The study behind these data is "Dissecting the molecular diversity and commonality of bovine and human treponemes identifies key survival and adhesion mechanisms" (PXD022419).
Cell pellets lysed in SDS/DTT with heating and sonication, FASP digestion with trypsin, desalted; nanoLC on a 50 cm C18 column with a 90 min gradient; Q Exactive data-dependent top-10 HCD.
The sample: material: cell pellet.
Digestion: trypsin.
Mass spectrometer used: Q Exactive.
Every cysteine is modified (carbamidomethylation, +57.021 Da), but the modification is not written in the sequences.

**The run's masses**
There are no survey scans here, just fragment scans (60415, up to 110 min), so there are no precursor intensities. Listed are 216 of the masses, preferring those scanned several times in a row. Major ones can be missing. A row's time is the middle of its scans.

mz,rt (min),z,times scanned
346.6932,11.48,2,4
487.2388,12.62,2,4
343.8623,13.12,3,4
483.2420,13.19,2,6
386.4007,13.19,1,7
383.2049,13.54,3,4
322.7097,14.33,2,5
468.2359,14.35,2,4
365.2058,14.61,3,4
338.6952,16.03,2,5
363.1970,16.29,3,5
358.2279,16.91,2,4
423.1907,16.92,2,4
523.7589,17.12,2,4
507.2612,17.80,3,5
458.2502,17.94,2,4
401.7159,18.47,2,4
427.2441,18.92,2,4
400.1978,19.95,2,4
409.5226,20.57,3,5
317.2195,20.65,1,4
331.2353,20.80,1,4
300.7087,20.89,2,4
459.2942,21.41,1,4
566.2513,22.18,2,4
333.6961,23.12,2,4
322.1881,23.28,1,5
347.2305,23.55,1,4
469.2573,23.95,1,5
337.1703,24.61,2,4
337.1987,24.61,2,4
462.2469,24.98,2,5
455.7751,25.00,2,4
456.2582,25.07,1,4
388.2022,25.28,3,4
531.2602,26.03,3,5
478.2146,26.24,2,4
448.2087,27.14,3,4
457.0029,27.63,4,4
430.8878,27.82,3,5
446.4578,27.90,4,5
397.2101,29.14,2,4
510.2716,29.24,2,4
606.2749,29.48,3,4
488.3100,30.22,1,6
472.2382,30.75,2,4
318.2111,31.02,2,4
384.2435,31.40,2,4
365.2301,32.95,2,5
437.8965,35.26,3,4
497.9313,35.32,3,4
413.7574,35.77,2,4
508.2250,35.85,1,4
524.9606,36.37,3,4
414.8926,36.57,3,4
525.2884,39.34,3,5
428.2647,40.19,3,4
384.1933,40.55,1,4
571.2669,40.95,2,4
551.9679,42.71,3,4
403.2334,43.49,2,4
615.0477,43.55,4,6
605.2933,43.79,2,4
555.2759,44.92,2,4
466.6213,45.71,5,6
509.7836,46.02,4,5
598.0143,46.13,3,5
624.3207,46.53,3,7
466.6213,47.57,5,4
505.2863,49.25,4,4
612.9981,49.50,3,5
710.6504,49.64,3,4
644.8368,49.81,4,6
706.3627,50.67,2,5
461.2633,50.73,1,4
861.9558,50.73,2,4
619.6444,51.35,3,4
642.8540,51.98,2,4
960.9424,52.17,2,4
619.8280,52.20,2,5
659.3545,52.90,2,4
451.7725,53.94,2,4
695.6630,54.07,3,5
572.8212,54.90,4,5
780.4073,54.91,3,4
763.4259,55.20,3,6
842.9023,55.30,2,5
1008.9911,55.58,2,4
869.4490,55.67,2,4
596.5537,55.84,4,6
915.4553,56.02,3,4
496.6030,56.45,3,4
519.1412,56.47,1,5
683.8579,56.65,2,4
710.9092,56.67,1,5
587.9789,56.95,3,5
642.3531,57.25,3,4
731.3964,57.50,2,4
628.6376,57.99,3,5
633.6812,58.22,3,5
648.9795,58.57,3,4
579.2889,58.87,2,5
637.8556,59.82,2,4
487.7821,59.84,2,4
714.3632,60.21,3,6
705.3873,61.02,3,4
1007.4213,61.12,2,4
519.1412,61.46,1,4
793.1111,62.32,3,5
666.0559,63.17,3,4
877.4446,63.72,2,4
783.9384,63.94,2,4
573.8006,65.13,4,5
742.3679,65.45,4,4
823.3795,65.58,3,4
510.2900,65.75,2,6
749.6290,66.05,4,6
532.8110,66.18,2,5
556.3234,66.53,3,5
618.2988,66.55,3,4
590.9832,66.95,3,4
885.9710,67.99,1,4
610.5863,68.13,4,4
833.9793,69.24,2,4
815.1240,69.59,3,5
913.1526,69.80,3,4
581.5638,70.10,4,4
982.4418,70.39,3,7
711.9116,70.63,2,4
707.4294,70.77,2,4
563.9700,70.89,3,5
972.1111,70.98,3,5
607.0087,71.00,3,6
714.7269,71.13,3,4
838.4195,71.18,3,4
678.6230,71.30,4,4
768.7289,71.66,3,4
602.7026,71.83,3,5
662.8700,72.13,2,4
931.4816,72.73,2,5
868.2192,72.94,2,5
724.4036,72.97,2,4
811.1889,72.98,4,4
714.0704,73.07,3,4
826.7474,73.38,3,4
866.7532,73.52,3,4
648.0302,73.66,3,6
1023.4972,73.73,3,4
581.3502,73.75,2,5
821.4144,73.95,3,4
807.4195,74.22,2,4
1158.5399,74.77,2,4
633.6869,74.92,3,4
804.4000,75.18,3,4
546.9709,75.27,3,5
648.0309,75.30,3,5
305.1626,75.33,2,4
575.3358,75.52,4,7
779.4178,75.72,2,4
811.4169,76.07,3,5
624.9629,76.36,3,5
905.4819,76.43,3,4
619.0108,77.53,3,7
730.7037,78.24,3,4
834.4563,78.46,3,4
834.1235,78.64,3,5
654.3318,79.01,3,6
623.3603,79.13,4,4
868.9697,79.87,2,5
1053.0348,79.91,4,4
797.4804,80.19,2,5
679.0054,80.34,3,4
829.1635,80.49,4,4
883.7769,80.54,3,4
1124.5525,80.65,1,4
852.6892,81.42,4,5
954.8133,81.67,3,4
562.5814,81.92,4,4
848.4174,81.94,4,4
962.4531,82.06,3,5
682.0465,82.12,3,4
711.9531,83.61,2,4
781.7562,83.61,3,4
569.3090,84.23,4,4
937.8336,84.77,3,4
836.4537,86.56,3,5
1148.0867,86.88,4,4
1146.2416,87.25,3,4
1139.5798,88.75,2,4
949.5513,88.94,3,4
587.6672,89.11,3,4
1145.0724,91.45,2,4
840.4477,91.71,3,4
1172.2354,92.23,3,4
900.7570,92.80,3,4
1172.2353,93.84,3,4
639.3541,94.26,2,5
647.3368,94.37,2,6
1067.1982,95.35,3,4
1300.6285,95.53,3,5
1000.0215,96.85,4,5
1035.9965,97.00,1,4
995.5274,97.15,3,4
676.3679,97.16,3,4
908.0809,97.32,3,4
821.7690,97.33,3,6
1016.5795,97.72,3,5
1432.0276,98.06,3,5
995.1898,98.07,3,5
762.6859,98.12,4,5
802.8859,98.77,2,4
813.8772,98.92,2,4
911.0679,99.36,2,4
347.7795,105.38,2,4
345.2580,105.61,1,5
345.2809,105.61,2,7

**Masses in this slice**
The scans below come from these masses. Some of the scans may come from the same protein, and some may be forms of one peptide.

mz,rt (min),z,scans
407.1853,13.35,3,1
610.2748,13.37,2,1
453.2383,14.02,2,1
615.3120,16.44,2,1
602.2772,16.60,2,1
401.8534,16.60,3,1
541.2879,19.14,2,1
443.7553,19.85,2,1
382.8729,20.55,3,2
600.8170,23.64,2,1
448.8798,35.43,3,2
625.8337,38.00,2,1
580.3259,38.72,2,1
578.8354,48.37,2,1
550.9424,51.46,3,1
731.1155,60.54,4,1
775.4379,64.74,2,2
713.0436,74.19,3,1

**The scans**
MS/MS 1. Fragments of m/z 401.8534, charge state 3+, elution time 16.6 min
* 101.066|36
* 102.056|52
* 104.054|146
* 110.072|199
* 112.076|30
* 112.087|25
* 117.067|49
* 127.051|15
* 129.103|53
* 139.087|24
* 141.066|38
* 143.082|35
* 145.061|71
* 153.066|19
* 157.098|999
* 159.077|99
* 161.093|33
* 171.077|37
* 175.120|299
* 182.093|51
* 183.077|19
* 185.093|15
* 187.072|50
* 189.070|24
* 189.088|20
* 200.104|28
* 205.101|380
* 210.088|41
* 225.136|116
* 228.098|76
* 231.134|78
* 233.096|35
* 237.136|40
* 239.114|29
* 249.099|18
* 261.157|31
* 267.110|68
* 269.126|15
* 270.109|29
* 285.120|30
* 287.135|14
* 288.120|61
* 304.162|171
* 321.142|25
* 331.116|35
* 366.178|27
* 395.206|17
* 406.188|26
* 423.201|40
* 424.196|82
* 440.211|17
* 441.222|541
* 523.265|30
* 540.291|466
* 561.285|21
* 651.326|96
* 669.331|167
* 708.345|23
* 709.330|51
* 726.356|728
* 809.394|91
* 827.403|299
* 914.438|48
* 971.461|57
Assignment: TMGSTGEVHER
Chance of being right: 99%
Explained peaks:
* 101.066|36 = ?
* 102.056|52 = immonium E
* 104.054|146 = immonium M
* 110.072|199 = immonium H
* 112.076|30 = ?
* 112.087|25 = immonium R-NH3
* 117.067|49 = int GS-CO
* 127.051|15 = int GS-H2O
* 129.103|53 = ?
* 139.087|24 = ?
* 141.066|38 = int TG-H2O
* 143.082|35 = ?
* 145.061|71 = int GS
* 153.066|19 = ?
* 157.098|999 = ?
* 159.077|99 = int TG
* 161.093|33 = int ST-CO
* 171.077|37 = int ST-H2O
* 175.120|299 = y(1)
* 182.093|51 = ?
* 183.077|19 = ?
* 185.093|15 = ?
* 187.072|50 = int GE
* 189.070|24 = int MG
* 189.088|20 = int ST
* 200.104|28 = ?
* 205.101|380 = a(2)
* 210.088|41 = ?
* 225.136|116 = ?
* 228.098|76 = ?
* 231.134|78 = ?
* 233.096|35 = b(2)
* 237.136|40 = int VH
* 239.114|29 = int HE-CO
* 249.099|18 = int HE-H2O
* 261.157|31 = ?
* 267.110|68 = int HE
* 269.126|15 = ?
* 270.109|29 = int TGE-H2O
* 285.120|30 = ?
* 287.135|14 = y(2)-NH3
* 288.120|61 = int TGE
* 304.162|171 = y(2)
* 321.142|25 = ?
* 331.116|35 = ?
* 366.178|27 = int EVH
* 395.206|17 = ?
* 406.188|26 = ?
* 423.201|40 = int GEVH
* 424.196|82 = y(3)-NH3
* 440.211|17 = ?
* 441.222|541 = y(3)
* 523.265|30 = y(4)-NH3
* 540.291|466 = y(4)
* 561.285|21 = ?
* 651.326|96 = y(5)-H2O
* 669.331|167 = y(5)
* 708.345|23 = y(6)-H2O
* 709.330|51 = y(6)-NH3
* 726.356|728 = y(6)
* 809.394|91 = y(7)-H2O
* 827.403|299 = y(7)
* 914.438|48 = y(8)
* 971.461|57 = y(9)

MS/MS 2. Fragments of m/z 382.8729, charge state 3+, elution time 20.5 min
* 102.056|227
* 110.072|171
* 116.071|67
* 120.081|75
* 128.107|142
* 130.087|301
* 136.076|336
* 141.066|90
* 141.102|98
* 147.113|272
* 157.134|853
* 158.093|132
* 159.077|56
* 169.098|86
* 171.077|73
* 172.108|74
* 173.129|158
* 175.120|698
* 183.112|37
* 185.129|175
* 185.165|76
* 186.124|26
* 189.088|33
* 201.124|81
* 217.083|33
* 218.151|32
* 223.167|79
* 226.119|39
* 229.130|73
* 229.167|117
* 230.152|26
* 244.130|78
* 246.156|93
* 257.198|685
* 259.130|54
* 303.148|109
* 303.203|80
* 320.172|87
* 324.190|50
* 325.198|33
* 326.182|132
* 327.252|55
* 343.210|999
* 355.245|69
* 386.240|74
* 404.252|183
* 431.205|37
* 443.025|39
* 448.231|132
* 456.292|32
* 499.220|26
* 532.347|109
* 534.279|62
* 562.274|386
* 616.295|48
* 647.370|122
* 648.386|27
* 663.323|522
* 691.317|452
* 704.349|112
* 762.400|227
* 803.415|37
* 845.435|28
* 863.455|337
Assignment: YRQNEIPAR
Chance of being right: 99%
Explained peaks:
* 102.056|227 = immonium E
* 110.072|171 = ?
* 116.071|67 = ?
* 120.081|75 = ?
* 128.107|142 = ?
* 130.087|301 = ?
* 136.076|336 = immonium Y
* 141.066|90 = ?
* 141.102|98 = ?
* 147.113|272 = ?
* 157.134|853 = ?
* 158.093|132 = y(1)-NH3
* 159.077|56 = ?
* 169.098|86 = ?
* 171.077|73 = ?
* 172.108|74 = y(3)++
* 173.129|158 = ?
* 175.120|698 = y(1)
* 183.112|37 = ?
* 185.129|175 = ?
* 185.165|76 = ?
* 186.124|26 = ?
* 189.088|33 = ?
* 201.124|81 = ?
* 217.083|33 = ?
* 218.151|32 = ?
* 223.167|79 = ?
* 226.119|39 = ?
* 229.130|73 = y(2)-NH3
* 229.167|117 = ?
* 230.152|26 = ?
* 244.130|78 = ?
* 246.156|93 = y(2)
* 257.198|685 = ?
* 259.130|54 = ?
* 303.148|109 = b(2)-NH3
* 303.203|80 = ?
* 320.172|87 = b(2)
* 324.190|50 = ?
* 325.198|33 = y(3)-H2O
* 326.182|132 = y(3)-NH3
* 327.252|55 = ?
* 343.210|999 = y(3)
* 355.245|69 = ?
* 386.240|74 = ?
* 404.252|183 = ?
* 431.205|37 = b(3)-NH3
* 443.025|39 = ?
* 448.231|132 = b(3)
* 456.292|32 = y(4)
* 499.220|26 = ?
* 532.347|109 = ?
* 534.279|62 = a(4)
* 562.274|386 = b(4)
* 616.295|48 = ?
* 647.370|122 = ?
* 648.386|27 = ?
* 663.323|522 = a(5)
* 691.317|452 = b(5)
* 704.349|112 = ?
* 762.400|227 = ?
* 803.415|37 = ?
* 845.435|28 = ?
* 863.455|337 = ?

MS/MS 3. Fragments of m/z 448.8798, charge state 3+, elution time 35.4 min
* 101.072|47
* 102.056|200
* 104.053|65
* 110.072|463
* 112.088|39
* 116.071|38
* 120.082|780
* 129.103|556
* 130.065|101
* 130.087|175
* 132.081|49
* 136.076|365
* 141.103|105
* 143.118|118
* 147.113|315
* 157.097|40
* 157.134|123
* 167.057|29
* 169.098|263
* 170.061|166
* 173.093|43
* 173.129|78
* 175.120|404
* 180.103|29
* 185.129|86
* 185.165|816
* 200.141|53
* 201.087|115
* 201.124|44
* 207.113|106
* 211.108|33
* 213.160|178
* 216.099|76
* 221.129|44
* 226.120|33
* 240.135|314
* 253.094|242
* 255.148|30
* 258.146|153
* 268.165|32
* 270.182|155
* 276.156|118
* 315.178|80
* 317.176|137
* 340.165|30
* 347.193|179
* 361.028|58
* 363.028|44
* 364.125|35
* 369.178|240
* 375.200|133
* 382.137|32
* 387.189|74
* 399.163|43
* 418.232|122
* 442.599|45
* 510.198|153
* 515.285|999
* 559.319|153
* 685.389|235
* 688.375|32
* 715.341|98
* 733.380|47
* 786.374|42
Assignment: HDEQFEALAER
Chance of being right: 99%
Explained peaks:
* 101.072|47 = immonium Q
* 102.056|200 = immonium E
* 104.053|65 = ?
* 110.072|463 = immonium H
* 112.088|39 = immonium R-NH3
* 116.071|38 = ?
* 120.082|780 = immonium F
* 129.103|556 = ?
* 130.065|101 = ?
* 130.087|175 = ?
* 132.081|49 = ?
* 136.076|365 = ?
* 141.103|105 = ?
* 143.118|118 = ?
* 147.113|315 = ?
* 157.097|40 = ?
* 157.134|123 = ?
* 167.057|29 = ?
* 169.098|263 = ?
* 170.061|166 = ?
* 173.093|43 = ?
* 173.129|78 = ?
* 175.120|404 = y(1)
* 180.103|29 = ?
* 185.129|86 = ?
* 185.165|816 = ?
* 200.141|53 = ?
* 201.087|115 = ?
* 201.124|44 = ?
* 207.113|106 = ?
* 211.108|33 = ?
* 213.160|178 = ?
* 216.099|76 = ?
* 221.129|44 = ?
* 226.120|33 = ?
* 240.135|314 = ?
* 253.094|242 = b(2)
* 255.148|30 = ?
* 258.146|153 = ?
* 268.165|32 = ?
* 270.182|155 = ?
* 276.156|118 = ?
* 315.178|80 = ?
* 317.176|137 = ?
* 340.165|30 = ?
* 347.193|179 = ?
* 361.028|58 = ?
* 363.028|44 = ?
* 364.125|35 = b(3)-H2O
* 369.178|240 = ?
* 375.200|133 = y(3)
* 382.137|32 = b(3)
* 387.189|74 = ?
* 399.163|43 = ?
* 418.232|122 = ?
* 442.599|45 = ?
* 510.198|153 = b(4)
* 515.285|999 = ?
* 559.319|153 = y(5)
* 685.389|235 = ?
* 688.375|32 = ?
* 715.341|98 = ?
* 733.380|47 = ?
* 786.374|42 = ?
Probably mixed in: LVGIPAAEK, 2+, precursor 449.28. Ions: y(1) 147.113, b(2) 213.160, b(3) 270.182, y(2) 276.156, y(3) 347.193, y(4) 418.232, y(5) 515.285, y(7) 685.389

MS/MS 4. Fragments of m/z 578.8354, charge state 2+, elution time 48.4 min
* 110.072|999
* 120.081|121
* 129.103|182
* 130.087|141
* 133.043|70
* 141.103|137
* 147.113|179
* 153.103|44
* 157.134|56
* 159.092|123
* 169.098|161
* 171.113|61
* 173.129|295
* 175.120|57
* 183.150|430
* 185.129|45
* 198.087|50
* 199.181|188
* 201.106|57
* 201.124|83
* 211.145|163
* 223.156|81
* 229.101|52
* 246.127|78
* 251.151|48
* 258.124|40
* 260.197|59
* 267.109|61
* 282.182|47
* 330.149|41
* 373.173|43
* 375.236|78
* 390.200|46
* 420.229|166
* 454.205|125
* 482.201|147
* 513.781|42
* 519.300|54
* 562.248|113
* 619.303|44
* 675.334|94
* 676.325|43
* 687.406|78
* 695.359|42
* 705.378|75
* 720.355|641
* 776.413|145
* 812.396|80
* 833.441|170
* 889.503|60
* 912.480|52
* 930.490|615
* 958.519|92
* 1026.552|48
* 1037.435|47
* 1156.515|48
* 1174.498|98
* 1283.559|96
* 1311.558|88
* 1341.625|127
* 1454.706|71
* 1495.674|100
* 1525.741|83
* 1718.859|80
Assignment: LIPITEDSLR
Chance of being right: 99%
Explained peaks:
* 110.072|999 = ?
* 120.081|121 = ?
* 129.103|182 = ?
* 130.087|141 = ?
* 133.043|70 = ?
* 141.103|137 = ?
* 147.113|179 = ?
* 153.103|44 = ?
* 157.134|56 = ?
* 159.092|123 = ?
* 169.098|161 = ?
* 171.113|61 = ?
* 173.129|295 = ?
* 175.120|57 = y(1)
* 183.150|430 = ?
* 185.129|45 = ?
* 198.087|50 = ?
* 199.181|188 = a(2)
* 201.106|57 = ?
* 201.124|83 = ?
* 211.145|163 = ?
* 223.156|81 = ?
* 229.101|52 = ?
* 246.127|78 = ?
* 251.151|48 = ?
* 258.124|40 = ?
* 260.197|59 = ?
* 267.109|61 = ?
* 282.182|47 = ?
* 330.149|41 = ?
* 373.173|43 = ?
* 375.236|78 = y(3)
* 390.200|46 = ?
* 420.229|166 = ?
* 454.205|125 = ?
* 482.201|147 = ?
* 513.781|42 = y(9)-NH3++
* 519.300|54 = ?
* 562.248|113 = ?
* 619.303|44 = y(5)
* 675.334|94 = ?
* 676.325|43 = ?
* 687.406|78 = ?
* 695.359|42 = ?
* 705.378|75 = ?
* 720.355|641 = y(6)
* 776.413|145 = ?
* 812.396|80 = ?
* 833.441|170 = y(7)
* 889.503|60 = ?
* 912.480|52 = y(8)-H2O
* 930.490|615 = y(8)
* 958.519|92 = ?
* 1026.552|48 = y(9)-NH3
* 1037.435|47 = ?
* 1156.515|48 = ?
* 1174.498|98 = ?
* 1283.559|96 = ?
* 1311.558|88 = ?
* 1341.625|127 = ?
* 1454.706|71 = ?
* 1495.674|100 = ?
* 1525.741|83 = ?
* 1718.859|80 = ?

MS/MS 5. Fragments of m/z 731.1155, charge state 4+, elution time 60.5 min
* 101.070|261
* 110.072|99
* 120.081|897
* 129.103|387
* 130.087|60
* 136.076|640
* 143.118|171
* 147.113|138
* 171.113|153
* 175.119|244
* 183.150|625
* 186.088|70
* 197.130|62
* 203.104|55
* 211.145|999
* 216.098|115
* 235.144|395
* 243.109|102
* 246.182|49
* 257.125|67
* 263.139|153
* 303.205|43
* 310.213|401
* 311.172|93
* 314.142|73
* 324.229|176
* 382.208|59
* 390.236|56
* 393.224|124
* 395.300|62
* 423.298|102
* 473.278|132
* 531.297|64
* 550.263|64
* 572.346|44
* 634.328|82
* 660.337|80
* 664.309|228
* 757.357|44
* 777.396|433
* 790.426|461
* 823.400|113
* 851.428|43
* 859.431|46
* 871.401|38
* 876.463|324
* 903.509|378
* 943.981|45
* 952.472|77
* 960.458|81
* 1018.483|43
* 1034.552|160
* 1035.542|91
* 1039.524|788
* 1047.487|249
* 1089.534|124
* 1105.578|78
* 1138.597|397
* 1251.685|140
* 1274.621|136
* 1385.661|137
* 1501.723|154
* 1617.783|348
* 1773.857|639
Assignment: GLNQGEFAAFLGVSQQNLSHYENNKR
Chance of being right: 90%
Explained peaks:
* 101.070|261 = immonium Q
* 110.072|99 = immonium H
* 120.081|897 = immonium F
* 129.103|387 = ?
* 130.087|60 = ?
* 136.076|640 = immonium Y
* 143.118|171 = a(2)
* 147.113|138 = ?
* 171.113|153 = b(2)
* 175.119|244 = y(1)
* 183.150|625 = ?
* 186.088|70 = ?
* 197.130|62 = ?
* 203.104|55 = ?
* 211.145|999 = ?
* 216.098|115 = ?
* 235.144|395 = ?
* 243.109|102 = ?
* 246.182|49 = ?
* 257.125|67 = ?
* 263.139|153 = ?
* 303.205|43 = ?
* 310.213|401 = ?
* 311.172|93 = ?
* 314.142|73 = ?
* 324.229|176 = ?
* 382.208|59 = ?
* 390.236|56 = ?
* 393.224|124 = ?
* 395.300|62 = ?
* 423.298|102 = ?
* 473.278|132 = ?
* 531.297|64 = y(4)
* 550.263|64 = ?
* 572.346|44 = ?
* 634.328|82 = ?
* 660.337|80 = y(5)
* 664.309|228 = ?
* 757.357|44 = y(12)-NH3++
* 777.396|433 = ?
* 790.426|461 = ?
* 823.400|113 = y(6)
* 851.428|43 = ?
* 859.431|46 = ?
* 871.401|38 = b(9)-NH3
* 876.463|324 = ?
* 903.509|378 = ?
* 943.981|45 = y(16)++
* 952.472|77 = ?
* 960.458|81 = y(7)
* 1018.483|43 = ?
* 1034.552|160 = ?
* 1035.542|91 = ?
* 1039.524|788 = ?
* 1047.487|249 = y(8)
* 1089.534|124 = ?
* 1105.578|78 = ?
* 1138.597|397 = ?
* 1251.685|140 = ?
* 1274.621|136 = y(10)
* 1385.661|137 = y(11)-NH3
* 1501.723|154 = b(15)-H2O
* 1617.783|348 = y(13)
* 1773.857|639 = y(15)
Probably mixed in: IPLVYVLNCSGVK, 2+, precursor 731.41. Ions: y(1) 147.113, b(2) 211.145, y(2) 246.182, b(3) 324.229, y(4) 390.236, b(4) 423.298, y(5) 550.263, y(6) 664.309, y(8) 876.463, y(9) 1039.524

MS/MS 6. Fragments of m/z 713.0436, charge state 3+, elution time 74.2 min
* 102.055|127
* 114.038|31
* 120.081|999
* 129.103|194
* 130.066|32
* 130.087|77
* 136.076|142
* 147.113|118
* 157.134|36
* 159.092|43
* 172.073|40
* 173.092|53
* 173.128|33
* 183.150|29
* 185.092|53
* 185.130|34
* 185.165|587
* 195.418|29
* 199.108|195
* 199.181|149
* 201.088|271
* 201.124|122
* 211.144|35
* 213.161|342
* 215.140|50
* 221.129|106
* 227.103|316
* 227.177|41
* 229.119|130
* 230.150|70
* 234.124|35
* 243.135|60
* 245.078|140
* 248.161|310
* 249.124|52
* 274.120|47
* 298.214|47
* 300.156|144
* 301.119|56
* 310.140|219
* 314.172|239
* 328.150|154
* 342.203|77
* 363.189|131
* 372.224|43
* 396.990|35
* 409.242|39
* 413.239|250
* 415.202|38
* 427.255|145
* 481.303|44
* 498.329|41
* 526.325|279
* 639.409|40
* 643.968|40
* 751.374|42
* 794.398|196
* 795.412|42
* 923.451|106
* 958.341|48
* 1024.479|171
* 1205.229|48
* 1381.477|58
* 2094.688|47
Assignment: IVEALLPETFTEGNFLDTK
Chance of being right: 99%
Explained peaks:
* 102.055|127 = immonium E
* 114.038|31 = ?
* 120.081|999 = immonium F
* 129.103|194 = y(1)-H2O
* 130.066|32 = ?
* 130.087|77 = y(1)-NH3
* 136.076|142 = ?
* 147.113|118 = y(1)
* 157.134|36 = int AL-CO
* 159.092|43 = ?
* 172.073|40 = int GN
* 173.092|53 = y(3)-H2O++
* 173.128|33 = ?
* 183.150|29 = int LP-CO
* 185.092|53 = ?
* 185.130|34 = int AL
* 185.165|587 = a(2)
* 195.418|29 = ?
* 199.108|195 = int PE-CO
* 199.181|149 = int LL-CO
* 201.088|271 = int EA
* 201.124|122 = int VE-CO
* 211.144|35 = int LP
* 213.161|342 = b(2)
* 215.140|50 = ?
* 221.129|106 = int TF-CO
* 227.103|316 = int PE
* 227.177|41 = int LL
* 229.119|130 = int VE
* 230.150|70 = y(2)-H2O
* 234.124|35 = ?
* 243.135|60 = ?
* 245.078|140 = ?
* 248.161|310 = y(2)
* 249.124|52 = int TF
* 274.120|47 = ?
* 298.214|47 = int ALL
* 300.156|144 = int VEA
* 301.119|56 = ?
* 310.140|219 = int PET-H2O
* 314.172|239 = int EAL
* 328.150|154 = int PET
* 342.203|77 = b(3)
* 363.189|131 = y(3)
* 372.224|43 = ?
* 396.990|35 = ?
* 409.242|39 = ?
* 413.239|250 = b(4)
* 415.202|38 = ?
* 427.255|145 = int EALL
* 481.303|44 = ?
* 498.329|41 = a(5)
* 526.325|279 = b(5)
* 639.409|40 = b(6)
* 643.968|40 = ?
* 751.374|42 = ?
* 794.398|196 = y(7)
* 795.412|42 = ?
* 923.451|106 = y(8)
* 958.341|48 = ?
* 1024.479|171 = ?
* 1205.229|48 = ?
* 1381.477|58 = ?
* 2094.688|47 = ?

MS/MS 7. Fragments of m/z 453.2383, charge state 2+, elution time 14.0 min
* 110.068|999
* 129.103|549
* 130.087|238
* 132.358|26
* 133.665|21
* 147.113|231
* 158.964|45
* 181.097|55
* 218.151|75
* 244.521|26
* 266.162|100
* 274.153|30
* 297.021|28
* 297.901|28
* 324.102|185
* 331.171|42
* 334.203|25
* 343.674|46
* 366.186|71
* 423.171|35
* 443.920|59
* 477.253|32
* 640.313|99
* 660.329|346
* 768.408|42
Assignment: HKYCVAK
Chance of being right: 99%
Explained peaks:
* 110.068|999 = ?
* 129.103|549 = y(1)-H2O
* 130.087|238 = y(1)-NH3
* 132.358|26 = ?
* 133.665|21 = ?
* 147.113|231 = y(1)
* 158.964|45 = ?
* 181.097|55 = ?
* 218.151|75 = y(2)
* 244.521|26 = ?
* 266.162|100 = b(2)
* 274.153|30 = ?
* 297.021|28 = ?
* 297.901|28 = ?
* 324.102|185 = ?
* 331.171|42 = ?
* 334.203|25 = ?
* 343.674|46 = ?
* 366.186|71 = ?
* 423.171|35 = int YCV
* 443.920|59 = ?
* 477.253|32 = y(4)
* 640.313|99 = y(5)
* 660.329|346 = ?
* 768.408|42 = y(6)

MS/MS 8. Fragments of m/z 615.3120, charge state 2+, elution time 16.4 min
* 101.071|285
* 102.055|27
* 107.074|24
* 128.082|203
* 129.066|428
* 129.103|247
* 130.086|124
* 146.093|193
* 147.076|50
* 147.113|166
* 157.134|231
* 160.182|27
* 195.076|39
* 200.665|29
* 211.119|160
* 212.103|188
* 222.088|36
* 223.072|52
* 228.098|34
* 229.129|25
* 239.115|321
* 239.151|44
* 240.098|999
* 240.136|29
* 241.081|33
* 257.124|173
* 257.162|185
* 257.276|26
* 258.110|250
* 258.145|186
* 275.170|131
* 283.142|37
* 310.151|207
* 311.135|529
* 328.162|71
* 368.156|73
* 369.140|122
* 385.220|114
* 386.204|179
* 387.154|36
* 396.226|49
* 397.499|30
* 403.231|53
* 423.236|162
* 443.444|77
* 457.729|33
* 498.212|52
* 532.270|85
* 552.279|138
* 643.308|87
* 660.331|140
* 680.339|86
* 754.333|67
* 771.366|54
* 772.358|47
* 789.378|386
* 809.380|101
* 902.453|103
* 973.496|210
Assignment: QQAIEQEQQK
Chance of being right: 99%
Explained peaks:
* 101.071|285 = a(1)
* 102.055|27 = immonium E
* 107.074|24 = ?
* 128.082|203 = ?
* 129.066|428 = ?
* 129.103|247 = y(1)-H2O
* 130.086|124 = y(1)-NH3
* 146.093|193 = ?
* 147.076|50 = ?
* 147.113|166 = y(1)
* 157.134|231 = ?
* 160.182|27 = ?
* 195.076|39 = ?
* 200.665|29 = ?
* 211.119|160 = ?
* 212.103|188 = ?
* 222.088|36 = ?
* 223.072|52 = ?
* 228.098|34 = ?
* 229.129|25 = a(2)
* 239.115|321 = b(2)-H2O
* 239.151|44 = ?
* 240.098|999 = b(2)-NH3
* 240.136|29 = ?
* 241.081|33 = ?
* 257.124|173 = b(2)
* 257.162|185 = y(2)-H2O
* 257.276|26 = ?
* 258.110|250 = int EQ
* 258.145|186 = y(2)-NH3
* 275.170|131 = y(2)
* 283.142|37 = ?
* 310.151|207 = b(3)-H2O
* 311.135|529 = b(3)-NH3
* 328.162|71 = b(3)
* 368.156|73 = ?
* 369.140|122 = int EQE-H2O
* 385.220|114 = y(3)-H2O
* 386.204|179 = y(3)-NH3
* 387.154|36 = int EQE
* 396.226|49 = ?
* 397.499|30 = ?
* 403.231|53 = y(3)
* 423.236|162 = b(4)-H2O
* 443.444|77 = ?
* 457.729|33 = ?
* 498.212|52 = ?
* 532.270|85 = y(4)
* 552.279|138 = b(5)-H2O
* 643.308|87 = y(5)-NH3
* 660.331|140 = y(5)
* 680.339|86 = b(6)-H2O
* 754.333|67 = ?
* 771.366|54 = y(6)-H2O
* 772.358|47 = y(6)-NH3
* 789.378|386 = y(6)
* 809.380|101 = b(7)-H2O
* 902.453|103 = y(7)
* 973.496|210 = y(8)

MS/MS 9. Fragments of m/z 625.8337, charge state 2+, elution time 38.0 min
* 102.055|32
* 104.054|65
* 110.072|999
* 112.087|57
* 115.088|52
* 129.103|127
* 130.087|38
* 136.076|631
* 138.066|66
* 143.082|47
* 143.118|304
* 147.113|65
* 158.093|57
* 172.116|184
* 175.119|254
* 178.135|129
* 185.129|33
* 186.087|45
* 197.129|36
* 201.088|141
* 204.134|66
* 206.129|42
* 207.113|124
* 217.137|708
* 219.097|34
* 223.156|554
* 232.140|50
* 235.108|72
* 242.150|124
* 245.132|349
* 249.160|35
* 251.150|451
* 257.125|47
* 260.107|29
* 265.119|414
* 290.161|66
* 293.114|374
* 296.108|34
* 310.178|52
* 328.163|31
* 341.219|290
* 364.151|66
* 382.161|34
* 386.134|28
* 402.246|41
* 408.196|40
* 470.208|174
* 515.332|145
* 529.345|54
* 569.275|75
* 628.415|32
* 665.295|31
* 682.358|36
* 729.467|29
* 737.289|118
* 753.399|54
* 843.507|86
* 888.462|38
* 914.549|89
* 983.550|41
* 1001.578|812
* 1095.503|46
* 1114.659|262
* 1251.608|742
Assignment: AVAAGQALVCYK
Chance of being right: 90%
Explained peaks:
* 102.055|32 = ?
* 104.054|65 = ?
* 110.072|999 = ?
* 112.087|57 = ?
* 115.088|52 = ?
* 129.103|127 = y(1)-H2O
* 130.087|38 = y(1)-NH3
* 136.076|631 = immonium Y
* 138.066|66 = ?
* 143.082|47 = ?
* 143.118|304 = a(2)
* 147.113|65 = y(1)
* 158.093|57 = ?
* 172.116|184 = ?
* 175.119|254 = ?
* 178.135|129 = ?
* 185.129|33 = ?
* 186.087|45 = ?
* 197.129|36 = ?
* 201.088|141 = ?
* 204.134|66 = ?
* 206.129|42 = ?
* 207.113|124 = ?
* 217.137|708 = ?
* 219.097|34 = ?
* 223.156|554 = ?
* 232.140|50 = ?
* 235.108|72 = ?
* 242.150|124 = b(3)
* 245.132|349 = ?
* 249.160|35 = ?
* 251.150|451 = ?
* 257.125|47 = ?
* 260.107|29 = ?
* 265.119|414 = ?
* 290.161|66 = ?
* 293.114|374 = ?
* 296.108|34 = ?
* 310.178|52 = y(2)
* 328.163|31 = ?
* 341.219|290 = ?
* 364.151|66 = ?
* 382.161|34 = ?
* 386.134|28 = ?
* 402.246|41 = ?
* 408.196|40 = ?
* 470.208|174 = y(3)
* 515.332|145 = ?
* 529.345|54 = ?
* 569.275|75 = y(4)
* 628.415|32 = ?
* 665.295|31 = ?
* 682.358|36 = y(5)
* 729.467|29 = ?
* 737.289|118 = ?
* 753.399|54 = y(6)
* 843.507|86 = ?
* 888.462|38 = ?
* 914.549|89 = ?
* 983.550|41 = ?
* 1001.578|812 = ?
* 1095.503|46 = ?
* 1114.659|262 = ?
* 1251.608|742 = ?
Probably mixed in: HLSANTVGIALR, 2+, precursor 626.36. Ions: y(1) 175.119, b(2) 251.150, y(5) 529.345, y(6) 628.415, y(7) 729.467, y(8) 843.507, y(9) 914.549, y(10) 1001.578, y(11) 1114.659

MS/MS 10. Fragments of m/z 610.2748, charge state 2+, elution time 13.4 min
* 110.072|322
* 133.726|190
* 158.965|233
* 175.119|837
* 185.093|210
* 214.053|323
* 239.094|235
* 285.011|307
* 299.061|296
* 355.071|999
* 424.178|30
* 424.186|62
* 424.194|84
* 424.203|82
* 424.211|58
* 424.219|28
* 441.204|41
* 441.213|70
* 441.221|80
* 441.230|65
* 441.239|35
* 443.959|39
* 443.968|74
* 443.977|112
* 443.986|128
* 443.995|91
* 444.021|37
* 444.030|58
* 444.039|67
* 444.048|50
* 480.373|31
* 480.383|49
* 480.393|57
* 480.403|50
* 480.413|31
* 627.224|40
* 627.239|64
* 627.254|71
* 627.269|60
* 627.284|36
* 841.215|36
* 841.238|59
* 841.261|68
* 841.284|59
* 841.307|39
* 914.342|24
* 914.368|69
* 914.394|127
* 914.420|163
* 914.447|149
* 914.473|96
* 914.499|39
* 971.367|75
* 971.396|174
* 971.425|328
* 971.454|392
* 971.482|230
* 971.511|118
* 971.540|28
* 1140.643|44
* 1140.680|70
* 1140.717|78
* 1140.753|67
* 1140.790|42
Compared with scan 1, this peptide measures about 16.00 Da heavier. The peaks in common include that scan's y(1), y(3), y(8) and y(9).
Assignment: TM[Oxidation]GSTGEVHER
Chance of being right: 90%
Explained peaks:
* 110.072|322 = immonium H
* 133.726|190 = ?
* 158.965|233 = ?
* 175.119|837 = y(1)
* 185.093|210 = b(2)-CH4SO
* 214.053|323 = ?
* 239.094|235 = ?
* 285.011|307 = ?
* 299.061|296 = ?
* 355.071|999 = ?
* 424.178|30 = ?
* 424.186|62 = ?
* 424.194|84 = y(3)-NH3
* 424.203|82 = ?
* 424.211|58 = ?
* 424.219|28 = ?
* 441.204|41 = ?
* 441.213|70 = ?
* 441.221|80 = y(3)
* 441.230|65 = ?
* 441.239|35 = ?
* 443.959|39 = ?
* 443.968|74 = ?
* 443.977|112 = ?
* 443.986|128 = ?
* 443.995|91 = ?
* 444.021|37 = ?
* 444.030|58 = ?
* 444.039|67 = ?
* 444.048|50 = ?
* 480.373|31 = ?
* 480.383|49 = ?
* 480.393|57 = ?
* 480.403|50 = ?
* 480.413|31 = ?
* 627.224|40 = ?
* 627.239|64 = ?
* 627.254|71 = ?
* 627.269|60 = ?
* 627.284|36 = ?
* 841.215|36 = ?
* 841.238|59 = ?
* 841.261|68 = ?
* 841.284|59 = ?
* 841.307|39 = ?
* 914.342|24 = ?
* 914.368|69 = ?
* 914.394|127 = ?
* 914.420|163 = y(8)
* 914.447|149 = ?
* 914.473|96 = ?
* 914.499|39 = ?
* 971.367|75 = ?
* 971.396|174 = ?
* 971.425|328 = ?
* 971.454|392 = y(9)
* 971.482|230 = ?
* 971.511|118 = ?
* 971.540|28 = ?
* 1140.643|44 = ?
* 1140.680|70 = ?
* 1140.717|78 = ?
* 1140.753|67 = ?
* 1140.790|42 = ?

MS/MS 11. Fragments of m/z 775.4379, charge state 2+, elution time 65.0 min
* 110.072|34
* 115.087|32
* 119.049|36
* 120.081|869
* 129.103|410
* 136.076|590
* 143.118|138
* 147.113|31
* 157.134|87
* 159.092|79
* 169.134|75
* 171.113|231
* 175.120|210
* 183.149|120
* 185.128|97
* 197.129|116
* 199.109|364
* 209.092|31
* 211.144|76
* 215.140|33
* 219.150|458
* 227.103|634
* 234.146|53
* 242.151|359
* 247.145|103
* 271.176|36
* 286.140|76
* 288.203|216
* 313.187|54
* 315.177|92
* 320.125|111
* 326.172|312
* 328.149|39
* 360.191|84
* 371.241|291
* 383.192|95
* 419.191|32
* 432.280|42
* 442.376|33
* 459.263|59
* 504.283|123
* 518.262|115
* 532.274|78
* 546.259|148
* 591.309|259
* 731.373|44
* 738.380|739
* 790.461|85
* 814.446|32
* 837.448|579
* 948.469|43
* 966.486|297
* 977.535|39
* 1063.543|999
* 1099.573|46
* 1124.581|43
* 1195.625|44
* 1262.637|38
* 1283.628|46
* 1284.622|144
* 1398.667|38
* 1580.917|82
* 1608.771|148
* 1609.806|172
Assignment: GLALAFGEPVYVVSK
Chance of being right: 99%
Explained peaks:
* 110.072|34 = ?
* 115.087|32 = ?
* 119.049|36 = ?
* 120.081|869 = immonium F
* 129.103|410 = y(1)-H2O
* 136.076|590 = immonium Y
* 143.118|138 = a(2)
* 147.113|31 = y(1)
* 157.134|87 = ?
* 159.092|79 = ?
* 169.134|75 = ?
* 171.113|231 = b(2)
* 175.120|210 = ?
* 183.149|120 = ?
* 185.128|97 = ?
* 197.129|116 = ?
* 199.109|364 = ?
* 209.092|31 = ?
* 211.144|76 = ?
* 215.140|33 = ?
* 219.150|458 = ?
* 227.103|634 = ?
* 234.146|53 = y(2)
* 242.151|359 = b(3)
* 247.145|103 = ?
* 271.176|36 = ?
* 286.140|76 = ?
* 288.203|216 = ?
* 313.187|54 = ?
* 315.177|92 = ?
* 320.125|111 = ?
* 326.172|312 = int EPV
* 328.149|39 = ?
* 360.191|84 = int PVY
* 371.241|291 = ?
* 383.192|95 = int GEPV
* 419.191|32 = ?
* 432.280|42 = y(4)
* 442.376|33 = ?
* 459.263|59 = int PVYV
* 504.283|123 = ?
* 518.262|115 = ?
* 532.274|78 = ?
* 546.259|148 = ?
* 591.309|259 = ?
* 731.373|44 = ?
* 738.380|739 = ?
* 790.461|85 = ?
* 814.446|32 = ?
* 837.448|579 = ?
* 948.469|43 = ?
* 966.486|297 = ?
* 977.535|39 = y(9)
* 1063.543|999 = ?
* 1099.573|46 = ?
* 1124.581|43 = y(10)
* 1195.625|44 = y(11)
* 1262.637|38 = ?
* 1283.628|46 = ?
* 1284.622|144 = ?
* 1398.667|38 = ?
* 1580.917|82 = ?
* 1608.771|148 = ?
* 1609.806|172 = ?
Probably mixed in: VFDGLGKPIDGYPEVFSSELR, 3+, precursor 775.73. Ions: y(1) 175.120, b(2) 247.145, y(2) 288.203, b(4) 419.191, b(5) 532.274, y(5) 591.309, y(6) 738.380, b(8) 814.446, y(7) 837.448, y(8) 966.486, y(9) 1063.543, b(11) 1099.573, b(12) 1262.637, y(11) 1283.628

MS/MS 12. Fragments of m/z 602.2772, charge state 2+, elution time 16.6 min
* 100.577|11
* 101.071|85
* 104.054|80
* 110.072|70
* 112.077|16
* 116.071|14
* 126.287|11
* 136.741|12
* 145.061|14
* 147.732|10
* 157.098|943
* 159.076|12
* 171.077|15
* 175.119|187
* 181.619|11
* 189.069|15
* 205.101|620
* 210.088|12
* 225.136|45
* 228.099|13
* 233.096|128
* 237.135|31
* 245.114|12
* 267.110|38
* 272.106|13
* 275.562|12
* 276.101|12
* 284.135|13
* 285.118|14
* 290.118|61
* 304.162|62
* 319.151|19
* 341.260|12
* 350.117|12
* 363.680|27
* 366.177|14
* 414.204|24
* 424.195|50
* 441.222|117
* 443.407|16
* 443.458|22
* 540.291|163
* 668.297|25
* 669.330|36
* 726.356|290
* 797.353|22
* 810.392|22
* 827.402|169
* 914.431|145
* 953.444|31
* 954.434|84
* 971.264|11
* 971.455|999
Same neutral mass as scan 1, in a different charge state and at about the same time. The peaks in common include scan 1's y(2), y(3), y(4), y(5), y(6), y(7), y(8) and y(9).
Assignment: TMGSTGEVHER
Chance of being right: 99%
Explained peaks:
* 100.577|11 = ?
* 101.071|85 = ?
* 104.054|80 = immonium M
* 110.072|70 = immonium H
* 112.077|16 = ?
* 116.071|14 = ?
* 126.287|11 = ?
* 136.741|12 = ?
* 145.061|14 = int GS
* 147.732|10 = ?
* 157.098|943 = ?
* 159.076|12 = int TG
* 171.077|15 = ?
* 175.119|187 = y(1)
* 181.619|11 = ?
* 189.069|15 = int MG
* 205.101|620 = a(2)
* 210.088|12 = ?
* 225.136|45 = ?
* 228.099|13 = ?
* 233.096|128 = b(2)
* 237.135|31 = int VH
* 245.114|12 = ?
* 267.110|38 = int HE
* 272.106|13 = b(3)-H2O
* 275.562|12 = ?
* 276.101|12 = int MGS
* 284.135|13 = ?
* 285.118|14 = ?
* 290.118|61 = b(3)
* 304.162|62 = y(2)
* 319.151|19 = ?
* 341.260|12 = ?
* 350.117|12 = ?
* 363.680|27 = y(6)++
* 366.177|14 = int EVH
* 414.204|24 = y(7)++
* 424.195|50 = y(3)-NH3
* 441.222|117 = y(3)
* 443.407|16 = ?
* 443.458|22 = ?
* 540.291|163 = y(4)
* 668.297|25 = ?
* 669.330|36 = y(5)
* 726.356|290 = y(6)
* 797.353|22 = ?
* 810.392|22 = ?
* 827.402|169 = y(7)
* 914.431|145 = y(8)
* 953.444|31 = y(9)-H2O
* 954.434|84 = y(9)-NH3
* 971.264|11 = ?
* 971.455|999 = y(9)

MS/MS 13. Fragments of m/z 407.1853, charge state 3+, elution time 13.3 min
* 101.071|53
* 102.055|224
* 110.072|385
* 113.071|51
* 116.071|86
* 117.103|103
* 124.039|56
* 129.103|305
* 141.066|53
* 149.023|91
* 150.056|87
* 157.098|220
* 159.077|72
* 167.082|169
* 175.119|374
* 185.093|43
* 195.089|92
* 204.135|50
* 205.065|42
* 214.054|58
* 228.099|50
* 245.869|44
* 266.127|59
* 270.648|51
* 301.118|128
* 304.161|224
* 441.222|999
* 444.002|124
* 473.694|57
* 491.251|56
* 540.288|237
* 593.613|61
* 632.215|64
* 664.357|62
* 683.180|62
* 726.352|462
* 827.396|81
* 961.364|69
Compared with scan 12, this peptide measures about 15.99 Da heavier. Shared peaks include scan 12's y(1), y(2), y(3), y(4), y(6) and y(7).
Assignment: TM[Oxidation]GSTGEVHER
Chance of being right: 98%
Explained peaks:
* 101.071|53 = ?
* 102.055|224 = immonium E
* 110.072|385 = immonium H
* 113.071|51 = ?
* 116.071|86 = ?
* 117.103|103 = ?
* 124.039|56 = ?
* 129.103|305 = ?
* 141.066|53 = int TG-H2O
* 149.023|91 = ?
* 150.056|87 = ?
* 157.098|220 = ?
* 159.077|72 = int TG
* 167.082|169 = ?
* 175.119|374 = y(1)
* 185.093|43 = b(2)-CH4SO
* 195.089|92 = ?
* 204.135|50 = ?
* 205.065|42 = int M[Oxidation]G
* 214.054|58 = ?
* 228.099|50 = ?
* 245.869|44 = ?
* 266.127|59 = ?
* 270.648|51 = y(4)++
* 301.118|128 = ?
* 304.161|224 = y(2)
* 441.222|999 = y(3)
* 444.002|124 = ?
* 473.694|57 = ?
* 491.251|56 = ?
* 540.288|237 = y(4)
* 593.613|61 = ?
* 632.215|64 = ?
* 664.357|62 = ?
* 683.180|62 = ?
* 726.352|462 = y(6)
* 827.396|81 = y(7)
* 961.364|69 = ?

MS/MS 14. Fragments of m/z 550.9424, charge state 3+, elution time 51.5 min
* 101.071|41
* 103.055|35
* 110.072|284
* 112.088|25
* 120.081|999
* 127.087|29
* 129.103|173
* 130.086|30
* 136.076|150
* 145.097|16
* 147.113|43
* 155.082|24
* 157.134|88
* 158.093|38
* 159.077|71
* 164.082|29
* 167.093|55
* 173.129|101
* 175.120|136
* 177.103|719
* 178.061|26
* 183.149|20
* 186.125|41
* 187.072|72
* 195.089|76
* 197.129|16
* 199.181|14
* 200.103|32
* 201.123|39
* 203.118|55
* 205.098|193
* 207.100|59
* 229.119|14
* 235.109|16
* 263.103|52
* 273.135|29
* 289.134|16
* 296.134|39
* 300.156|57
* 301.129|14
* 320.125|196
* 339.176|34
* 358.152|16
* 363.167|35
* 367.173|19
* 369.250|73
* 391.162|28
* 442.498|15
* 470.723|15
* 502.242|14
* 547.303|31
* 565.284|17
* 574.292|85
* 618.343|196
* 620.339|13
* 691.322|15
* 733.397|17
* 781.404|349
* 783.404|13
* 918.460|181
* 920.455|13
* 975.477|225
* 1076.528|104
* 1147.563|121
Assignment: GFDAIATGHYAQIMR
Chance of being right: 99%
Explained peaks:
* 101.071|41 = immonium Q
* 103.055|35 = ?
* 110.072|284 = immonium H
* 112.088|25 = immonium R-NH3
* 120.081|999 = immonium F
* 127.087|29 = ?
* 129.103|173 = ?
* 130.086|30 = ?
* 136.076|150 = immonium Y
* 145.097|16 = ?
* 147.113|43 = ?
* 155.082|24 = ?
* 157.134|88 = ?
* 158.093|38 = y(1)-NH3
* 159.077|71 = int TG
* 164.082|29 = ?
* 167.093|55 = int GH-CO
* 173.129|101 = ?
* 175.120|136 = y(1)
* 177.103|719 = a(2)
* 178.061|26 = ?
* 183.149|20 = ?
* 186.125|41 = ?
* 187.072|72 = int DA
* 195.089|76 = int GH
* 197.129|16 = ?
* 199.181|14 = ?
* 200.103|32 = int AQ
* 201.123|39 = ?
* 203.118|55 = ?
* 205.098|193 = b(2)
* 207.100|59 = ?
* 229.119|14 = ?
* 235.109|16 = int YA
* 263.103|52 = int FD
* 273.135|29 = int HY-CO
* 289.134|16 = y(2)-NH3
* 296.134|39 = int TGH
* 300.156|57 = int DAI
* 301.129|14 = int HY
* 320.125|196 = b(3)
* 339.176|34 = ?
* 358.152|16 = int GHY
* 363.167|35 = a(4)
* 367.173|19 = int ATGH
* 369.250|73 = ?
* 391.162|28 = b(4)
* 442.498|15 = ?
* 470.723|15 = ?
* 502.242|14 = ?
* 547.303|31 = y(4)
* 565.284|17 = y(10)-H2O++
* 574.292|85 = y(10)++
* 618.343|196 = y(5)
* 620.339|13 = ?
* 691.322|15 = ?
* 733.397|17 = ?
* 781.404|349 = y(6)
* 783.404|13 = ?
* 918.460|181 = y(7)
* 920.455|13 = ?
* 975.477|225 = y(8)
* 1076.528|104 = y(9)
* 1147.563|121 = y(10)

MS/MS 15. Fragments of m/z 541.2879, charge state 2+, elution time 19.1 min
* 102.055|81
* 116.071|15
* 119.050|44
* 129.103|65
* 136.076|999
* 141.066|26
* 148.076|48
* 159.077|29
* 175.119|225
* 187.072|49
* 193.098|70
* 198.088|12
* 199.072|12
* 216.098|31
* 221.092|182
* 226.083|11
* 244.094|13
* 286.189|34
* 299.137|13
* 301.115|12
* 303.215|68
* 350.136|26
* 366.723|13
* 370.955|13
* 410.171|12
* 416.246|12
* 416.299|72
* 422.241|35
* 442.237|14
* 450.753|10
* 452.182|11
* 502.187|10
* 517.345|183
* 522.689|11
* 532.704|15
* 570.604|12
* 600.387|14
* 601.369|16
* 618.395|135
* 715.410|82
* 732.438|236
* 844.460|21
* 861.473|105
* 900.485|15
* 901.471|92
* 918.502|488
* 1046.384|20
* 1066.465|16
Assignment: YGENTTLKR
Chance of being right: 99%
Explained peaks:
* 102.055|81 = immonium E
* 116.071|15 = ?
* 119.050|44 = ?
* 129.103|65 = ?
* 136.076|999 = immonium Y
* 141.066|26 = ?
* 148.076|48 = ?
* 159.077|29 = int GE-CO
* 175.119|225 = y(1)
* 187.072|49 = int GE
* 193.098|70 = a(2)
* 198.088|12 = int NT-H2O
* 199.072|12 = ?
* 216.098|31 = int NT
* 221.092|182 = b(2)
* 226.083|11 = int EN-H2O
* 244.094|13 = int EN
* 286.189|34 = y(2)-NH3
* 299.137|13 = ?
* 301.115|12 = int GEN
* 303.215|68 = y(2)
* 350.136|26 = b(3)
* 366.723|13 = y(6)++
* 370.955|13 = ?
* 410.171|12 = ?
* 416.246|12 = ?
* 416.299|72 = y(3)
* 422.241|35 = y(7)-H2O++
* 442.237|14 = ?
* 450.753|10 = y(8)-H2O++
* 452.182|11 = ?
* 502.187|10 = ?
* 517.345|183 = y(4)
* 522.689|11 = ?
* 532.704|15 = ?
* 570.604|12 = ?
* 600.387|14 = y(5)-H2O
* 601.369|16 = y(5)-NH3
* 618.395|135 = y(5)
* 715.410|82 = y(6)-NH3
* 732.438|236 = y(6)
* 844.460|21 = y(7)-NH3
* 861.473|105 = y(7)
* 900.485|15 = y(8)-H2O
* 901.471|92 = y(8)-NH3
* 918.502|488 = y(8)
* 1046.384|20 = ?
* 1066.465|16 = ?

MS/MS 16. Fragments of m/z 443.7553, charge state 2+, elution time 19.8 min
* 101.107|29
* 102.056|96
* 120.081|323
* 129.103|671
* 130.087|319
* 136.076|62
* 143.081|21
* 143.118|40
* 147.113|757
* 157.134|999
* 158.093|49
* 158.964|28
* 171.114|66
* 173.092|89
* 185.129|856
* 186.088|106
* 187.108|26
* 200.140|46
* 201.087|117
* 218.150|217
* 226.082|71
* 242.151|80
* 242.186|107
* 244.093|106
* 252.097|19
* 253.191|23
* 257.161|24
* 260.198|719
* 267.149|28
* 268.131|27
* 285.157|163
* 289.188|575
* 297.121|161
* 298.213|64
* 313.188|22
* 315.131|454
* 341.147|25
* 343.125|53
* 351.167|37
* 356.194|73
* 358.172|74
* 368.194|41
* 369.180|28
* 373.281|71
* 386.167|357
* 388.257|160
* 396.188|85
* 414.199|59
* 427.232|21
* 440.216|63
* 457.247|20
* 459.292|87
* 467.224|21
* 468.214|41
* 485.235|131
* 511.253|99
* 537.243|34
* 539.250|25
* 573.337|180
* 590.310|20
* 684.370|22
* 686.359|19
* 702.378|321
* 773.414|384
Assignment: IAENAVAAK
Chance of being right: 99%
Explained peaks:
* 101.107|29 = immonium K
* 102.056|96 = immonium E
* 120.081|323 = ?
* 129.103|671 = y(1)-H2O
* 130.087|319 = y(1)-NH3
* 136.076|62 = ?
* 143.081|21 = int AA
* 143.118|40 = int AV-CO
* 147.113|757 = y(1)
* 157.134|999 = a(2)
* 158.093|49 = int NA-CO
* 158.964|28 = ?
* 171.114|66 = int AV
* 173.092|89 = int AE-CO
* 185.129|856 = b(2)
* 186.088|106 = int NA
* 187.108|26 = ?
* 200.140|46 = y(2)-H2O
* 201.087|117 = int AE
* 218.150|217 = y(2)
* 226.082|71 = int EN-H2O
* 242.151|80 = int AVA
* 242.186|107 = ?
* 244.093|106 = int EN
* 252.097|19 = ?
* 253.191|23 = ?
* 257.161|24 = ?
* 260.198|719 = ?
* 267.149|28 = ?
* 268.131|27 = ?
* 285.157|163 = int NAV
* 289.188|575 = y(3)
* 297.121|161 = int AEN-H2O
* 298.213|64 = ?
* 313.188|22 = int AVAA
* 315.131|454 = int AEN
* 341.147|25 = ?
* 343.125|53 = ?
* 351.167|37 = ?
* 356.194|73 = int NAVA
* 358.172|74 = ?
* 368.194|41 = ?
* 369.180|28 = ?
* 373.281|71 = ?
* 386.167|357 = int AENA
* 388.257|160 = y(4)
* 396.188|85 = ?
* 414.199|59 = int ENAV
* 427.232|21 = ?
* 440.216|63 = ?
* 457.247|20 = ?
* 459.292|87 = y(5)
* 467.224|21 = ?
* 468.214|41 = ?
* 485.235|131 = ?
* 511.253|99 = ?
* 537.243|34 = ?
* 539.250|25 = ?
* 573.337|180 = y(6)
* 590.310|20 = ?
* 684.370|22 = y(7)-H2O
* 686.359|19 = ?
* 702.378|321 = y(7)
* 773.414|384 = y(8)

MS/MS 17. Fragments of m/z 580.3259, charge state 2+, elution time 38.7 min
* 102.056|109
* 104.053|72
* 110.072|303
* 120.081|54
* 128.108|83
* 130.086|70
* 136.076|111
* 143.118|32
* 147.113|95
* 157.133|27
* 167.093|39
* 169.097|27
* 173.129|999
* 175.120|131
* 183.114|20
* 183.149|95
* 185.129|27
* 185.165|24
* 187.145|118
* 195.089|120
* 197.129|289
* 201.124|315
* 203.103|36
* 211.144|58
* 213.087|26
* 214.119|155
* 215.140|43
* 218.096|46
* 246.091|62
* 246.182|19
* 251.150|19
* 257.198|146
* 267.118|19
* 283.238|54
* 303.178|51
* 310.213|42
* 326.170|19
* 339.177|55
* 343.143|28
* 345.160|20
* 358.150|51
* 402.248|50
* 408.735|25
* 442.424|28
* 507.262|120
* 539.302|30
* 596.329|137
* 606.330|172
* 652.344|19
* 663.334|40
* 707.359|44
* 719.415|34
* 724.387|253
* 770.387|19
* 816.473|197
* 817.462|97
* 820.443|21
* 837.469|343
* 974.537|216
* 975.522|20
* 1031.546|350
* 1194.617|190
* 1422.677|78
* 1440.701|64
Assignment: LTEPIVCTVK
Chance of being right: 99%
Explained peaks:
* 102.056|109 = immonium E
* 104.053|72 = ?
* 110.072|303 = ?
* 120.081|54 = ?
* 128.108|83 = ?
* 130.086|70 = y(1)-NH3
* 136.076|111 = ?
* 143.118|32 = ?
* 147.113|95 = y(1)
* 157.133|27 = ?
* 167.093|39 = ?
* 169.097|27 = ?
* 173.129|999 = ?
* 175.120|131 = ?
* 183.114|20 = ?
* 183.149|95 = ?
* 185.129|27 = ?
* 185.165|24 = ?
* 187.145|118 = a(2)
* 195.089|120 = ?
* 197.129|289 = b(2)-H2O
* 201.124|315 = ?
* 203.103|36 = ?
* 211.144|58 = ?
* 213.087|26 = ?
* 214.119|155 = ?
* 215.140|43 = b(2)
* 218.096|46 = ?
* 246.091|62 = ?
* 246.182|19 = y(2)
* 251.150|19 = ?
* 257.198|146 = ?
* 267.118|19 = ?
* 283.238|54 = ?
* 303.178|51 = ?
* 310.213|42 = ?
* 326.170|19 = b(3)-H2O
* 339.177|55 = ?
* 343.143|28 = ?
* 345.160|20 = ?
* 358.150|51 = ?
* 402.248|50 = ?
* 408.735|25 = y(7)++
* 442.424|28 = ?
* 507.262|120 = y(4)
* 539.302|30 = ?
* 596.329|137 = ?
* 606.330|172 = y(5)
* 652.344|19 = ?
* 663.334|40 = ?
* 707.359|44 = ?
* 719.415|34 = y(6)
* 724.387|253 = ?
* 770.387|19 = ?
* 816.473|197 = y(7)
* 817.462|97 = ?
* 820.443|21 = ?
* 837.469|343 = ?
* 974.537|216 = ?
* 975.522|20 = ?
* 1031.546|350 = ?
* 1194.617|190 = ?
* 1422.677|78 = ?
* 1440.701|64 = ?
Probably mixed in: SIVNMYGHLQGHVQR, 3+, precursor 580.30. Ions: y(1) 175.120, b(2) 201.124, y(2) 303.178, y(3) 402.248, y(5) 596.329, y(6) 724.387, y(7) 837.469, y(8) 974.537, y(10) 1194.617

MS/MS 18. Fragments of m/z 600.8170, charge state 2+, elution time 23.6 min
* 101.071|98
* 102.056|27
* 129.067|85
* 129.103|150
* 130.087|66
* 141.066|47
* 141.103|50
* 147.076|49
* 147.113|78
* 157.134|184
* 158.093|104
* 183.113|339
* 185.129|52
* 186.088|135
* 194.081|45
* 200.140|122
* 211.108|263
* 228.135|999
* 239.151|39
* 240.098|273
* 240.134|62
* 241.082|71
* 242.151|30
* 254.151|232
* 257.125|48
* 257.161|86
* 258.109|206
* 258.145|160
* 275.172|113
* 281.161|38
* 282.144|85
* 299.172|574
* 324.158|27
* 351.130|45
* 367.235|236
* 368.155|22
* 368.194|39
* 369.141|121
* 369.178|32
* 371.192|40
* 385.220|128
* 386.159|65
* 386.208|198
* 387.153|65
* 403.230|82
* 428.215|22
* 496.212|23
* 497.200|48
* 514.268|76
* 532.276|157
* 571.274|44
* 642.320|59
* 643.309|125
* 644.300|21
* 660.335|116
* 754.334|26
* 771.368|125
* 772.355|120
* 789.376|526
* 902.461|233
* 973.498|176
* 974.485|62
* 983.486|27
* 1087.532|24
Assignment: LNAIEQEQQK
Chance of being right: 99%
Explained peaks:
* 101.071|98 = immonium Q
* 102.056|27 = immonium E
* 129.067|85 = ?
* 129.103|150 = y(1)-H2O
* 130.087|66 = y(1)-NH3
* 141.066|47 = ?
* 141.103|50 = ?
* 147.076|49 = ?
* 147.113|78 = y(1)
* 157.134|184 = int AI-CO
* 158.093|104 = int NA-CO
* 183.113|339 = ?
* 185.129|52 = int AI
* 186.088|135 = int NA
* 194.081|45 = ?
* 200.140|122 = a(2)
* 211.108|263 = b(2)-NH3
* 228.135|999 = b(2)
* 239.151|39 = ?
* 240.098|273 = int EQ-H2O
* 240.134|62 = ?
* 241.082|71 = ?
* 242.151|30 = ?
* 254.151|232 = ?
* 257.125|48 = int QQ
* 257.161|86 = y(2)-H2O
* 258.109|206 = int EQ
* 258.145|160 = y(2)-NH3
* 275.172|113 = y(2)
* 281.161|38 = b(3)-H2O
* 282.144|85 = b(3)-NH3
* 299.172|574 = b(3)
* 324.158|27 = ?
* 351.130|45 = ?
* 367.235|236 = ?
* 368.155|22 = ?
* 368.194|39 = ?
* 369.141|121 = int EQE-H2O
* 369.178|32 = ?
* 371.192|40 = int IEQ
* 385.220|128 = y(3)-H2O
* 386.159|65 = ?
* 386.208|198 = y(3)-NH3
* 387.153|65 = int EQE
* 403.230|82 = y(3)
* 428.215|22 = int NAIE
* 496.212|23 = ?
* 497.200|48 = ?
* 514.268|76 = y(4)-H2O
* 532.276|157 = y(4)
* 571.274|44 = ?
* 642.320|59 = y(5)-H2O
* 643.309|125 = y(5)-NH3
* 644.300|21 = ?
* 660.335|116 = y(5)
* 754.334|26 = ?
* 771.368|125 = y(6)-H2O
* 772.355|120 = y(6)-NH3
* 789.376|526 = y(6)
* 902.461|233 = y(7)
* 973.498|176 = y(8)
* 974.485|62 = ?
* 983.486|27 = ?
* 1087.532|24 = y(9)

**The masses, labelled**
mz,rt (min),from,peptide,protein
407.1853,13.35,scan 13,TM[Oxidation]GSTGEVHER,Helix-turn-helix domain-containing protein (A0AAE6IRB6)
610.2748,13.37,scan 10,TM[Oxidation]GSTGEVHER,Helix-turn-helix domain-containing protein (A0AAE6IRB6)
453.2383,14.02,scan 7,HKYCVAK,Helix-turn-helix domain-containing protein (A0AAE6IRB6)
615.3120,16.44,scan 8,QQAIEQEQQK,Helix-turn-helix domain-containing protein (A0AAE6IRB6)
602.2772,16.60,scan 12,TMGSTGEVHER,Helix-turn-helix domain-containing protein (A0AAE6IRB6)
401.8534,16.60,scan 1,TMGSTGEVHER,Helix-turn-helix domain-containing protein (A0AAE6IRB6)
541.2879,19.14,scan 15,YGENTTLKR,Helix-turn-helix domain-containing protein (A0AAE6IRB6)
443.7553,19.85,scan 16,IAENAVAAK,Helix-turn-helix domain-containing protein (A0AAE6IRB6)
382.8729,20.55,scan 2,YRQNEIPAR,mnmA
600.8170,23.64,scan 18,LNAIEQEQQK,a variant or close relative of Helix-turn-helix domain-containing protein (A0AAE6IRB6)
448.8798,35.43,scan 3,HDEQFEALAER,Helix-turn-helix domain-containing protein (A0AAE6IRB6)
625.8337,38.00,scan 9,AVAAGQALVCYK,mnmA
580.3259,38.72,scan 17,LTEPIVCTVK,mnmA
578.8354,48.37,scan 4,LIPITEDSLR,mnmA
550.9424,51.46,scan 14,GFDAIATGHYAQIMR,mnmA
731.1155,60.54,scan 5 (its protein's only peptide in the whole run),GLNQGEFAAFLGVSQQNLSHYENNKR,Peptidase S24-like protein (A0A0B7GZ27) (rests on one peptide)
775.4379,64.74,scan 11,GLALAFGEPVYVVSK,mnmA
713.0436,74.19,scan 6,IVEALLPETFTEGNFLDTK,mnmA

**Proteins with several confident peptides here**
- Scans 1, 3, 7, 8, 10, 12, 13, 15, 16 and 18: 7 peptides of Helix-turn-helix domain-containing protein (FUT82_01315, A0AAE6IRB6, Treponema phagedenis) or of its close relatives.
- Scans 2, 4, 6, 9, 11, 14 and 17: 7 peptides of tRNA-specific 2-thiouridylase MnmA (mnmA, A0A0B7GUC3, Treponema phagedenis). These scans cover residues 113-127, 204-222, 242-256, 289-298, 301-319 and 328-339 of its 359 residues.